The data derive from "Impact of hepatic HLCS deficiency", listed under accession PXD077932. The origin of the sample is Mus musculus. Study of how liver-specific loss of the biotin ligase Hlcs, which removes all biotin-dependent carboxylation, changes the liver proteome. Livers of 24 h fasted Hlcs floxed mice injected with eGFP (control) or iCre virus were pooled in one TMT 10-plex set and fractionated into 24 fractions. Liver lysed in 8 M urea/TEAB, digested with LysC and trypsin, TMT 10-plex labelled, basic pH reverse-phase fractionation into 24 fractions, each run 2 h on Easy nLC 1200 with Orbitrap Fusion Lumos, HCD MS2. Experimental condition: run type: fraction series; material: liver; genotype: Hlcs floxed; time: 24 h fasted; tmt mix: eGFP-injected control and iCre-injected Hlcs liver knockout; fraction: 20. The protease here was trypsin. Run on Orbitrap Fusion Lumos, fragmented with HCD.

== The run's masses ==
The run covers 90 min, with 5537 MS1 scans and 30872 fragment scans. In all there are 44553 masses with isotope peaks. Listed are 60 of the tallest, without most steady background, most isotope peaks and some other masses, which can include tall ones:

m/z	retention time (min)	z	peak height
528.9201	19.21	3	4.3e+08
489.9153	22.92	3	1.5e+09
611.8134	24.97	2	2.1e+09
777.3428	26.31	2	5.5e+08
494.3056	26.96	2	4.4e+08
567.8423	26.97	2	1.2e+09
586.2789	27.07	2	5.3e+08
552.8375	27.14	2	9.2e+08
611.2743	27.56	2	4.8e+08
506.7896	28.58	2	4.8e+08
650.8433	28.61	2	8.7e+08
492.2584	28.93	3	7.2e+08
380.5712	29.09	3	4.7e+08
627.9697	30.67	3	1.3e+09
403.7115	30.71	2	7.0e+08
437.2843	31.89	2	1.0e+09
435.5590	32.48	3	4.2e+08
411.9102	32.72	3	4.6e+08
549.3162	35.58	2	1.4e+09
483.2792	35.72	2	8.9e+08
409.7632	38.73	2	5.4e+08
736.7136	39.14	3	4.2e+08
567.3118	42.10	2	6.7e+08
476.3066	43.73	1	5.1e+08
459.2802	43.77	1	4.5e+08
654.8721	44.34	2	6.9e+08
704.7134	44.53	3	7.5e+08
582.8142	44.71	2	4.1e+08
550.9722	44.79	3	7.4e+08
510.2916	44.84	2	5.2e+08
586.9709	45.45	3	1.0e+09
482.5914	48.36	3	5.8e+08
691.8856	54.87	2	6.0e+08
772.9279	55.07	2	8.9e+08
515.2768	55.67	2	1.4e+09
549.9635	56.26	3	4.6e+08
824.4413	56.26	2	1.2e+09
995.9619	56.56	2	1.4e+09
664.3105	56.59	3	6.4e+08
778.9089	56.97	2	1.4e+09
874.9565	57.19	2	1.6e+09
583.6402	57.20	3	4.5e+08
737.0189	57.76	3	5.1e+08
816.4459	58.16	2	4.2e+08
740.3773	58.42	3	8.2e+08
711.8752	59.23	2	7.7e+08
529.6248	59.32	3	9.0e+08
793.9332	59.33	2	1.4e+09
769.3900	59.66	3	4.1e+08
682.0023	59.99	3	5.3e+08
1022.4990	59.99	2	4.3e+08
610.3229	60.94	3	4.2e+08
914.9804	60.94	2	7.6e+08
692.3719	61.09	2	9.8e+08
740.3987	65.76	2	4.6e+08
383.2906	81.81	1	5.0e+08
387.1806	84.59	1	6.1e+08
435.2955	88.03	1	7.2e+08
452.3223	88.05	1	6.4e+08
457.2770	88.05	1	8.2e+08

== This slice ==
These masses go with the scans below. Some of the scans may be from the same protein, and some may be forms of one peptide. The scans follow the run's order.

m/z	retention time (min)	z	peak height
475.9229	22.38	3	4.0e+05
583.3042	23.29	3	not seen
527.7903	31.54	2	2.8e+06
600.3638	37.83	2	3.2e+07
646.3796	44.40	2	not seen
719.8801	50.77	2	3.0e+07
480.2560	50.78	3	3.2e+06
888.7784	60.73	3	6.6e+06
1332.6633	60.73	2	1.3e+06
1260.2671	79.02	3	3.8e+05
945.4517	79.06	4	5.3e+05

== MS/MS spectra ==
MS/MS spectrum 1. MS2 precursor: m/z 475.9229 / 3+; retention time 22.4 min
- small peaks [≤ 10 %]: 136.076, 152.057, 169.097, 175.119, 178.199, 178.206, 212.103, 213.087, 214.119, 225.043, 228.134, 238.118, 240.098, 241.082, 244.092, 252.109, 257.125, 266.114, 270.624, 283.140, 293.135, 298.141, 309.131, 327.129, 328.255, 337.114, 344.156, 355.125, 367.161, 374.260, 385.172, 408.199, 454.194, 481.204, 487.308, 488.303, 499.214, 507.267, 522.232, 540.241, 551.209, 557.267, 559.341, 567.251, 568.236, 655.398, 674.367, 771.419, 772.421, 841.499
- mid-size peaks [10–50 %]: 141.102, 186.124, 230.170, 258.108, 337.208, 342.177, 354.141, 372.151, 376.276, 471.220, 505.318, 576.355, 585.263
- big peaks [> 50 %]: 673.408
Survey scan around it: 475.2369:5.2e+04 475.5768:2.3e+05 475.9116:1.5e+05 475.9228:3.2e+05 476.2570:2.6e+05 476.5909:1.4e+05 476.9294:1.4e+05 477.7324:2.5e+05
Assigned peaks: y1 at 376.276; y2 at 505.318; y3 at 576.355; y4 at 673.408; y4^2+ at 337.208; y6 at 841.499; b2 at 214.119; b3 at 342.177; b4 at 471.220; b5 at 585.263; y2-18 at 487.308; y4-18 at 655.398; b4-17 at 454.194; b5-18 at 567.251; b5-17 at 568.236; a2 at 186.124; a5 at 557.267; int(PA-28) at 141.102; int(PA) at 169.097; int(NP) at 212.103; int(VQ) at 228.134; int(QE-18) at 240.098; int(EN) at 244.092; int(QE) at 258.108; int(NPA) at 283.140; int(PAE) at 298.141; int(QEN-18) at 354.141; int(QEN) at 372.151; cleaved tag at 230.170
Proposed peptides:
  NVQENPAPAEK[TMT6plex] 99%

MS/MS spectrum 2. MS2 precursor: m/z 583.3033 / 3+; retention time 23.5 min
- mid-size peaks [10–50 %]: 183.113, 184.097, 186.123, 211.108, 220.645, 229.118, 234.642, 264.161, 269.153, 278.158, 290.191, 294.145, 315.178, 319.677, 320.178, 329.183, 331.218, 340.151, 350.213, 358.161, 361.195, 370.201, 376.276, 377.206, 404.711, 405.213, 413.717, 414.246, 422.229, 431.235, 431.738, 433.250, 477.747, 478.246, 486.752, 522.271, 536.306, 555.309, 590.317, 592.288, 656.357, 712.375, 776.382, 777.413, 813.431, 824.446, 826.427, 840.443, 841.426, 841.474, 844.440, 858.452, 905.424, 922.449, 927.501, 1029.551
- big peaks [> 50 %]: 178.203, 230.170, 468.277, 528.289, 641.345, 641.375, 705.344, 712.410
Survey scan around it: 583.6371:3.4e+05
Assigned peaks: y4 at 478.246; y5 at 592.288; b1 at 331.218; b2 at 468.277; b2^2+ at 234.642; b3 at 555.309; b3^2+ at 278.158; b4 at 656.357; b6 at 844.440; b7^2+ at 486.752; b8^2+ at 522.271; y3-64 at 315.178; y4-64 at 414.246; y5-64 at 528.289; y6-64 at 641.375; y7-64 at 712.410; y9-64 at 927.501; b3-18^2+ at 269.153; b4-18^2+ at 319.677; b5-18^2+ at 370.201; b6-18 at 826.427; b6-18^2+ at 413.717; b7-18^2+ at 477.747; cleaved tag at 230.170
Proposed peptides:
  [TMT6plex]-THSTTSQAINVGM[Oxidation]R 99%

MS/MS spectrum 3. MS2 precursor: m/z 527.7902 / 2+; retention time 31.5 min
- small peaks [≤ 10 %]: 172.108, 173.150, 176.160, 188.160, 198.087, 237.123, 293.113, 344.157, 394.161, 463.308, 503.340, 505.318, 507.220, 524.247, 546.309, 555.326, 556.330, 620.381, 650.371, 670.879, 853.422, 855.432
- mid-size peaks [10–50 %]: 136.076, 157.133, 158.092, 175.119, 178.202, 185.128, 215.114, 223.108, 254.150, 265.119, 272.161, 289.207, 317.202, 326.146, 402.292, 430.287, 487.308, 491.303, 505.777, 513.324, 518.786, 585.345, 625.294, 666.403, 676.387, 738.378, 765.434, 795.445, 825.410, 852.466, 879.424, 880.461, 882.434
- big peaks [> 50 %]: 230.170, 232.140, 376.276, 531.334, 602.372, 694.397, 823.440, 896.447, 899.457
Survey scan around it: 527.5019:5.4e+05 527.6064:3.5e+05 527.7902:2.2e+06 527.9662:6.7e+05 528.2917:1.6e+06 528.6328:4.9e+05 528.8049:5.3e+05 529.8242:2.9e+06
Assigned peaks: y1 at 175.119; y2 at 232.140; y4 at 524.247; y5 at 625.294; y6 at 738.378; b1 at 317.202; b2 at 430.287; b3 at 531.334; b4 at 694.397; b5 at 823.440; b6 at 880.461; y1-17 at 158.092; y2-17 at 215.114; y3-17 at 344.157; y4-17 at 507.220; b3-18 at 513.324; b4-18 at 676.387; a1 at 289.207; a2 at 402.292; a3 at 503.340; a4 at 666.403; a5 at 795.445; a6 at 852.466; p-18^2+ at 518.786; int(TY-28) at 237.123; int(TY) at 265.119; int(YE) at 293.113; int(TYE) at 394.161; immonium Y at 136.076; cleaved tag at 230.170
Proposed peptides:
  [TMT6plex]-SITYEGR 99%

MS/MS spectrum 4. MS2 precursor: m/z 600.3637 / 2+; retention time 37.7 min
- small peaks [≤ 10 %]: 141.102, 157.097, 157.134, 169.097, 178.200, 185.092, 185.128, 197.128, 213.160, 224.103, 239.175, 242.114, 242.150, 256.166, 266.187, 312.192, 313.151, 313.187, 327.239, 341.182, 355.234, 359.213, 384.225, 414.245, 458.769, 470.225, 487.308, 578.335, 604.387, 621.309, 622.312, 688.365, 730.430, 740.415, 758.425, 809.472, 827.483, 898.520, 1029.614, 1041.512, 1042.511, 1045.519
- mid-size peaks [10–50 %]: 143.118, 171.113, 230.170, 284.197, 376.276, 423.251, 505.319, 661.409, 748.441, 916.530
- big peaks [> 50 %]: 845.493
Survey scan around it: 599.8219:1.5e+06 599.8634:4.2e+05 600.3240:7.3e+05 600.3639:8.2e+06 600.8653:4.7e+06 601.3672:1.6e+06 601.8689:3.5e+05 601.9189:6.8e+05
Assigned peaks: y1 at 376.276; y2 at 505.319; y3 at 604.387; y4 at 661.409; y5 at 748.441; y6 at 845.493; y6^2+ at 423.251; y7 at 916.530; y7^2+ at 458.769; y8 at 1029.614; b2 at 171.113; b3 at 284.197; b4 at 355.234; y2-18 at 487.308; y5-18 at 730.430; y6-18 at 827.483; y6-18^2+ at 414.245; y7-18 at 898.520; b3-18 at 266.187; b7-18 at 578.335; a2 at 143.118; a4 at 327.239; int(AP-28) at 141.102; int(GV) at 157.097; int(IA-28) at 157.134; int(AP) at 169.097; int(PS) at 185.092; int(IA) at 185.128; int(VI) at 213.160; int(PSG-18) at 224.103; int(PSG) at 242.114; int(APSG) at 313.151; int(PSGV) at 341.182; int(PSGVE) at 470.225; cleaved tag at 230.170
Proposed peptides:
  AVIAPSGVEK[TMT6plex] 99%

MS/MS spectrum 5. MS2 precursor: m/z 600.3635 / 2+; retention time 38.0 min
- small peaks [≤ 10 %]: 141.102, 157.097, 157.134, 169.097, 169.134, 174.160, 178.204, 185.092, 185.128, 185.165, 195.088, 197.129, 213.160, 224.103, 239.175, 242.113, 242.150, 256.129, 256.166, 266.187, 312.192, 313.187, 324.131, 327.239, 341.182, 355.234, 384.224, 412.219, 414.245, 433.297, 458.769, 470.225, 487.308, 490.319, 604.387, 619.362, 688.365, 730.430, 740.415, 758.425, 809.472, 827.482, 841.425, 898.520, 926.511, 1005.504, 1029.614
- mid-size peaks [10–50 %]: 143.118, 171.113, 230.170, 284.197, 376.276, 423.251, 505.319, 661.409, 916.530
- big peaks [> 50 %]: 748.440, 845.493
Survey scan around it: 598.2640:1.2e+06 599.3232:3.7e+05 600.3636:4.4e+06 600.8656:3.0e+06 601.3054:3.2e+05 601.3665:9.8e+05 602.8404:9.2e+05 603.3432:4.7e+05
Same precursor as scan 4 and at about the same time. Shared peaks include scan 4's y3, y4, y5, y6, y6^2+, y7, y7^2+ and y8.
Assigned peaks: y1 at 376.276; y2 at 505.319; y3 at 604.387; y4 at 661.409; y5 at 748.440; y6 at 845.493; y6^2+ at 423.251; y7 at 916.530; y7^2+ at 458.769; y8 at 1029.614; b2 at 171.113; b3 at 284.197; b4 at 355.234; y2-18 at 487.308; y5-18 at 730.430; y6-18 at 827.482; y6-18^2+ at 414.245; y7-18 at 898.520; b3-18 at 266.187; a2 at 143.118; a4 at 327.239; int(AP-28) at 141.102; int(GV) at 157.097; int(IA-28) at 157.134; int(AP) at 169.097; int(PS) at 185.092; int(IA) at 185.128; int(VI-28) at 185.165; int(VI) at 213.160; int(PSG-18) at 224.103; int(PSG) at 242.113; int(APS) at 256.129; int(PSGV) at 341.182; int(PSGVE) at 470.225; cleaved tag at 230.170
Proposed peptides:
  AVIAPSGVEK[TMT6plex] 99%

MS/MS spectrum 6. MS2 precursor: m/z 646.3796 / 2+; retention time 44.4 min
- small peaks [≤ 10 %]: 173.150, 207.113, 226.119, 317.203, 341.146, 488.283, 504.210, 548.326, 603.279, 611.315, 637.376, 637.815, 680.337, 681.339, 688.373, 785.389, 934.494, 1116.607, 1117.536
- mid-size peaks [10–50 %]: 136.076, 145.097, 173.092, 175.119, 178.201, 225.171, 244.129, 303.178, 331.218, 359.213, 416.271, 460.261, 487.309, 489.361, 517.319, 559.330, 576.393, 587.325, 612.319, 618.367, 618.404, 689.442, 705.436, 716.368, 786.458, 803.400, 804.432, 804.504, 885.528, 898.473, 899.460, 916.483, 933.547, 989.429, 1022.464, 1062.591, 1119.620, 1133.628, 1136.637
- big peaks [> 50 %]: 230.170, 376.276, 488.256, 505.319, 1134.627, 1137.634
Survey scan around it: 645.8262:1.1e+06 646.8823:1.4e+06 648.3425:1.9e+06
Assigned peaks: y1 at 376.276; y2 at 489.361; y3 at 576.393; y4 at 705.436; y5 at 804.504; y6 at 933.547; b1 at 359.213; b2 at 488.256; b3 at 587.325; b4 at 716.368; b5 at 803.400; b6 at 916.483; b5-18 at 785.389; b6-18 at 898.473; a1 at 331.218; a2 at 460.261; a3 at 559.330; a4 at 688.373; p-18^2+ at 637.376; cleaved tag at 230.170
Proposed peptides:
  [TMT6plex]-EEVESLK[TMT6plex] 99%

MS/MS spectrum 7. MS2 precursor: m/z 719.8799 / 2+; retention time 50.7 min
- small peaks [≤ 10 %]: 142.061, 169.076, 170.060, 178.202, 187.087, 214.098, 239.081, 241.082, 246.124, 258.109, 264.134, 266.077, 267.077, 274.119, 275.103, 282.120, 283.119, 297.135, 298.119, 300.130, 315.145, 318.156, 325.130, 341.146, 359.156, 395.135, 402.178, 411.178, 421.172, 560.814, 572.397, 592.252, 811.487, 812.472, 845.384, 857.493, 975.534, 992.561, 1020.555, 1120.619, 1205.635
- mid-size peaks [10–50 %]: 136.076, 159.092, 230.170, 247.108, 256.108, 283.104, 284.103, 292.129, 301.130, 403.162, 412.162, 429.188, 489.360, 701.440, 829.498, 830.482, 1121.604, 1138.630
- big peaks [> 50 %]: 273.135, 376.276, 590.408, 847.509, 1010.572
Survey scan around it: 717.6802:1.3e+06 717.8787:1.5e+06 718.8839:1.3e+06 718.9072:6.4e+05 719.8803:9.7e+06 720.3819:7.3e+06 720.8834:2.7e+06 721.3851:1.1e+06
Assigned peaks: y1 at 376.276; y2 at 489.360; y3 at 590.408; y5 at 847.509; y6 at 1010.572; y7 at 1138.630; b2 at 301.130; b3 at 429.188; b4 at 592.252; y3-18 at 572.397; y4-18 at 701.440; y5-18 at 829.498; y5-17 at 830.482; y6-18 at 992.561; y7-18 at 1120.619; y7-17 at 1121.604; y7-18^2+ at 560.814; b2-18 at 283.119; b2-17 at 284.103; b3-18 at 411.178; b3-17 at 412.162; a2 at 273.135; int(QE) at 258.109; int(QY-28) at 264.134; int(QY) at 292.129; int(WQ) at 315.145; int(QET-18) at 341.146; int(QET) at 359.156; int(YQE-18) at 403.162; int(YQE) at 421.172; immonium Y at 136.076; immonium W at 159.092; cleaved tag at 230.170
Proposed peptides:
  NWQYQETIK[TMT6plex] 99%

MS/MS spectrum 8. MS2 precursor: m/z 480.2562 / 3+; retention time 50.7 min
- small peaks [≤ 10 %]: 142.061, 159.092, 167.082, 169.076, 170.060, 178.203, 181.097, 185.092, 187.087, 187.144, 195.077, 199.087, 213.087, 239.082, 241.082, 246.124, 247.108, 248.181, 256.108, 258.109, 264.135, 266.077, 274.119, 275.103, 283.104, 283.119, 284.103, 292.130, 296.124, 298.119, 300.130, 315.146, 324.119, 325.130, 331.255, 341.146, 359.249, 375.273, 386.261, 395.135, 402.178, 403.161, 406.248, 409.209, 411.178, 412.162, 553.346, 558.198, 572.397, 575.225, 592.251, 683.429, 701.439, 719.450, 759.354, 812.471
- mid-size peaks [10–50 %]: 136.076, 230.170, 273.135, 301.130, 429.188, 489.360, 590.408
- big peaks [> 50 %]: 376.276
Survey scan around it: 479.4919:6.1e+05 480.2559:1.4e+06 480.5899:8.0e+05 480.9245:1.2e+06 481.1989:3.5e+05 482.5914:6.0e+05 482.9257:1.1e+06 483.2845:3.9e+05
Same neutral mass as scan 7, at another charge and at about the same time. The peaks in common include scan 7's b2, b3, b4, y1, y2 and y3.
Assigned peaks: y1 at 376.276; y2 at 489.360; y3 at 590.408; y4 at 719.450; b2 at 301.130; b3 at 429.188; b4 at 592.251; y1-17 at 359.249; y3-18 at 572.397; y4-18 at 701.439; b2-18 at 283.119; b2-17 at 284.103; b3-18 at 411.178; b3-17 at 412.162; b4-17 at 575.225; a2 at 273.135; int(QE) at 258.109; int(QY-28) at 264.135; int(QY) at 292.130; int(WQ) at 315.146; immonium Y at 136.076; immonium W at 159.092; cleaved tag at 230.170
Proposed peptides:
  NWQYQETIK[TMT6plex] 99%

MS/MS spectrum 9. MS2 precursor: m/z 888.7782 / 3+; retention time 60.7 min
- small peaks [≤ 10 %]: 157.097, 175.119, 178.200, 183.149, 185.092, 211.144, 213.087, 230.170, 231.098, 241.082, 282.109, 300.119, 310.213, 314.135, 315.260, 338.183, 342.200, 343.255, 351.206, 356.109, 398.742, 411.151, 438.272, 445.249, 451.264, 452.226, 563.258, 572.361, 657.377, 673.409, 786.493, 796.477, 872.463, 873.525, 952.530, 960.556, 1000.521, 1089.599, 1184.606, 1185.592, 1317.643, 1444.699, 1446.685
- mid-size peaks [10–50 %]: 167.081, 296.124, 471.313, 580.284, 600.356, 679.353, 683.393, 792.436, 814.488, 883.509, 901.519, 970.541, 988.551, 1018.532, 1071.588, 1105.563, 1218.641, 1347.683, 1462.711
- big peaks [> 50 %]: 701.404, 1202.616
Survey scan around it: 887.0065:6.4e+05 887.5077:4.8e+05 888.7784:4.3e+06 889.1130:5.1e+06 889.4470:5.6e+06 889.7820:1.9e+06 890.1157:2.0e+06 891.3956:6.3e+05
Assigned peaks: y1 at 175.119; y2 at 338.183; y3 at 452.226; y4 at 580.284; y5 at 679.353; y6 at 792.436; y7^2+ at 445.249; y8 at 1018.532; y9 at 1105.563; y10 at 1202.616; y11 at 1317.643; y12 at 1446.685; b1 at 343.255; b2 at 471.313; b3 at 600.356; b4 at 701.404; b5 at 814.488; b6 at 901.519; b7 at 988.551; b8 at 1089.599; b9 at 1218.641; b10 at 1347.683; b11 at 1462.711; y4-17 at 563.258; y7-17 at 872.463; y8-18 at 1000.521; y10-18 at 1184.606; y10-17 at 1185.592; b4-18 at 683.393; b5-18 at 796.477; b6-18 at 883.509; b7-18 at 970.541; b8-18 at 1071.588; b11-18 at 1444.699; a1 at 315.260; a3 at 572.361; a4 at 673.409; a5 at 786.493; a6 at 873.525; a7 at 960.556; int(PS-28) at 157.097; int(PS-18) at 167.081; int(PL-28) at 183.149; int(PS) at 185.092; int(PL) at 211.144; int(DP) at 213.087; int(ET) at 231.098; int(DPS-18) at 282.109; int(PSE-18) at 296.124; int(DPS) at 300.119; int(PLV) at 310.213; int(PSE) at 314.135; int(PLVQ) at 438.272; cleaved tag at 230.170
Proposed peptides:
  [TMT6plex]-LQETLSSTEEDPSEPLVQNYR 99%

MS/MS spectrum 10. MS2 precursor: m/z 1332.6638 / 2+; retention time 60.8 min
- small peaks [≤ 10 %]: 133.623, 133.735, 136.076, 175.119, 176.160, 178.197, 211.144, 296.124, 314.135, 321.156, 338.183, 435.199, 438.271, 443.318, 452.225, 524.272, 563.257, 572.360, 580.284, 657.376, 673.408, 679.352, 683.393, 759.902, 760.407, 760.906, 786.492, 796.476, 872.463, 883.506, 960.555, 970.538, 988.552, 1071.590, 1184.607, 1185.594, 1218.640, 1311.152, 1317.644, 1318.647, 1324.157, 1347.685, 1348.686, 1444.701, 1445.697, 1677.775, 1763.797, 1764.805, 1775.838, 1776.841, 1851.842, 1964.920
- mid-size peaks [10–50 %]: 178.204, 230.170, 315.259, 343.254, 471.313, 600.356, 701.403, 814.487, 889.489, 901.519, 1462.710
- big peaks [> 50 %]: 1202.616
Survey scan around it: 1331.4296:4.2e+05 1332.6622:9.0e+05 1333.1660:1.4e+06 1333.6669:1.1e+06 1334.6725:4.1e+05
The same neutral mass as scan 9, in a different charge state and at about the same time. Recurring here: that scan's b11, y1, y2, y3, y4, y5, y10 and y11.
Assigned peaks: y1 at 175.119; y2 at 338.183; y3 at 452.225; y4 at 580.284; y5 at 679.352; y7 at 889.489; y10 at 1202.616; y11 at 1317.644; y15 at 1763.797; b1 at 343.254; b2 at 471.313; b3 at 600.356; b4 at 701.403; b5 at 814.487; b6 at 901.519; b7 at 988.552; b9 at 1218.640; b10 at 1347.685; b11 at 1462.710; b14 at 1775.838; y2-17 at 321.156; y3-17 at 435.199; y4-17 at 563.257; y7-17 at 872.463; y10-18 at 1184.607; y10-17 at 1185.594; b4-18 at 683.393; b5-18 at 796.476; b6-18 at 883.506; b7-18 at 970.538; b8-18 at 1071.590; b11-18 at 1444.701; b11-17 at 1445.697; a1 at 315.259; a2 at 443.318; a3 at 572.360; a4 at 673.408; a5 at 786.492; a7 at 960.555; p-17^2+ at 1324.157; int(PL) at 211.144; int(PSE-18) at 296.124; int(PSE) at 314.135; int(PLVQ) at 438.271; int(PSEPL) at 524.272; immonium Y at 136.076; cleaved tag at 230.170; y11 isotope at 1318.647; b10 isotope at 1348.686; y15 isotope at 1764.805; b14 isotope at 1776.841
Proposed peptides:
  [TMT6plex]-LQETLSSTEEDPSEPLVQNYR 99%

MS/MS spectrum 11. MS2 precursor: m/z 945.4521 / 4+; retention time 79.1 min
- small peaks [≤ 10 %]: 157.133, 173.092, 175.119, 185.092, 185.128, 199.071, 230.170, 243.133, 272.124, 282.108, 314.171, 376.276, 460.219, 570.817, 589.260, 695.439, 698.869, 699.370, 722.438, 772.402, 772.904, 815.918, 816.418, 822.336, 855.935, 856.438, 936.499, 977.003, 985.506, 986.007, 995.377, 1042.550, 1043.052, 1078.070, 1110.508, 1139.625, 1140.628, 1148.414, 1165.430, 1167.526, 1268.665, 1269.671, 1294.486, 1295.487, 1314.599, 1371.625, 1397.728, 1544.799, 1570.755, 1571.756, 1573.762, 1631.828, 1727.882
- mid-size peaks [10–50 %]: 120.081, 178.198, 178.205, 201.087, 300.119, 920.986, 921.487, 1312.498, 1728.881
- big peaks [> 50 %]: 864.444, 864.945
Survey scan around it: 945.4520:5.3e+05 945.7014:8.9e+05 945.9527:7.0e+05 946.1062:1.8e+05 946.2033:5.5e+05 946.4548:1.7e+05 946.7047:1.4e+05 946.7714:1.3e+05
Assigned peaks: y1 at 376.276; y3 at 695.439; y7 at 1139.625; y8 at 1268.665; y9^2+ at 698.869; y10^2+ at 772.402; y11^2+ at 815.918; y12 at 1727.882; y12^2+ at 864.444; y13^2+ at 920.986; y14^2+ at 985.506; b10 at 1165.430; b11 at 1312.498; y5-17 at 936.499; y12-17^2+ at 855.935; b2-18 at 199.071; b3-18 at 300.119; b10-17 at 1148.414; b11-18 at 1294.486; int(AEA) at 272.124; int(IAE) at 314.171; int(PSFQ) at 460.219; int(PSFQE) at 589.260; immonium F at 120.081; cleaved tag at 230.170; y9^2+ isotope at 699.370; y10^2+ isotope at 772.904; y11^2+ isotope at 816.418; y12-17^2+ isotope at 856.438; y12^2+ isotope at 864.945; y13^2+ isotope at 921.487; y14^2+ isotope at 986.007; y7 isotope at 1140.628; y8 isotope at 1269.671; b11-18 isotope at 1295.487
Proposed peptides:
  DTTLDC[Carbamidomethyl]NTDEFIAEALELPSFQESVEEYRK[TMT6plex] 90%

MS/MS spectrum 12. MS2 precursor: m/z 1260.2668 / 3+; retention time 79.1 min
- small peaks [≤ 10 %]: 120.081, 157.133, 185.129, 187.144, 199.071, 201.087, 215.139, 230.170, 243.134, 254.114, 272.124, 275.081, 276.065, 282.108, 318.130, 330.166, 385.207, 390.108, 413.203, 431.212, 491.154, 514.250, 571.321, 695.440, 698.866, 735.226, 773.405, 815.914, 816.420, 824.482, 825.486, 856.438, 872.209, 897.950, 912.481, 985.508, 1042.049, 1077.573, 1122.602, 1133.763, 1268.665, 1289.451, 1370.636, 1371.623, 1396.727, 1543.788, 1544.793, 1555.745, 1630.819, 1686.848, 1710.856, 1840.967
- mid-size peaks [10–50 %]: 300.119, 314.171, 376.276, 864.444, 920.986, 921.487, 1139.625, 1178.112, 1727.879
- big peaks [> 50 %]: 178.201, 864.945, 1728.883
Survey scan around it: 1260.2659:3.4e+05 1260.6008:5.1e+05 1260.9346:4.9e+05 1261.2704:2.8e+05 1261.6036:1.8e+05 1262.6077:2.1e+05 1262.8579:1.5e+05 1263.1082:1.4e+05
The same neutral mass as scan 11, at another charge and at about the same time. The peaks in common include that scan's y7, y8, y9^2+, y11^2+, y12, y12^2+, y13^2+ and y14^2+.
Assigned peaks: y1 at 376.276; y3 at 695.440; y4 at 824.482; y7 at 1139.625; y8 at 1268.665; y9 at 1396.727; y9^2+ at 698.866; y10 at 1543.788; y11 at 1630.819; y11^2+ at 815.914; y12 at 1727.879; y12^2+ at 864.444; y13 at 1840.967; y13^2+ at 920.986; y14^2+ at 985.508; y15^2+ at 1042.049; y16^2+ at 1077.573; b3 at 318.130; b4 at 431.212; y7-17 at 1122.602; y12-17 at 1710.856; b2-18 at 199.071; b3-18 at 300.119; b4-18 at 413.203; int(AEA-18) at 254.114; int(AEA) at 272.124; int(IAE) at 314.171; int(TLD) at 330.166; int(IAEA) at 385.207; int(DC[Carbamidomethyl]N) at 390.108; int(DC[Carbamidomethyl]NT) at 491.154; immonium F at 120.081; cleaved tag at 230.170; y11^2+ isotope at 816.420; y12^2+ isotope at 864.945; y10 isotope at 1544.793; y12 isotope at 1728.883
Proposed peptides:
  DTTLDC[Carbamidomethyl]NTDEFIAEALELPSFQESVEEYRK[TMT6plex] 99%

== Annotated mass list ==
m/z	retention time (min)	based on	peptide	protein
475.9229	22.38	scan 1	NVQENPAPAEK[TMT6plex]	Elac2
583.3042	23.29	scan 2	[TMT6plex]-THSTTSQAINVGM[Oxidation]R	Elac2
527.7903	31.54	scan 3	[TMT6plex]-SITYEGR	Elac2
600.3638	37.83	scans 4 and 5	AVIAPSGVEK[TMT6plex]	Ndufb11
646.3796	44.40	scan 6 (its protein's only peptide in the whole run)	[TMT6plex]-EEVESLK[TMT6plex]	Cttnbp2nl (or a close relative) (rests on one peptide)
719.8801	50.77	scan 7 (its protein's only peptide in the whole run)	NWQYQETIK[TMT6plex]	Psmd6 (rests on one peptide)
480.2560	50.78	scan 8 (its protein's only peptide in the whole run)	NWQYQETIK[TMT6plex]	Psmd6 (rests on one peptide)
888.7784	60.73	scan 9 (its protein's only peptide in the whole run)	[TMT6plex]-LQETLSSTEEDPSEPLVQNYR	Ca14 (rests on one peptide)
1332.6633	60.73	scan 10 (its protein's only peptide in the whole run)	[TMT6plex]-LQETLSSTEEDPSEPLVQNYR	Ca14 (rests on one peptide)
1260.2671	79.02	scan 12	DTTLDC[Carbamidomethyl]NTDEFIAEALELPSFQESVEEYRK[TMT6plex]	Elac2
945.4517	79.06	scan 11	DTTLDC[Carbamidomethyl]NTDEFIAEALELPSFQESVEEYRK[TMT6plex]	Elac2

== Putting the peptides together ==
- Scans 1, 2, 3, 11 and 12: 4 peptides of Zinc phosphodiesterase ELAC protein 2 (Elac2, Q80Y81). These scans cover residues 279-285, 432-472 and 697-710 of its 831 residues.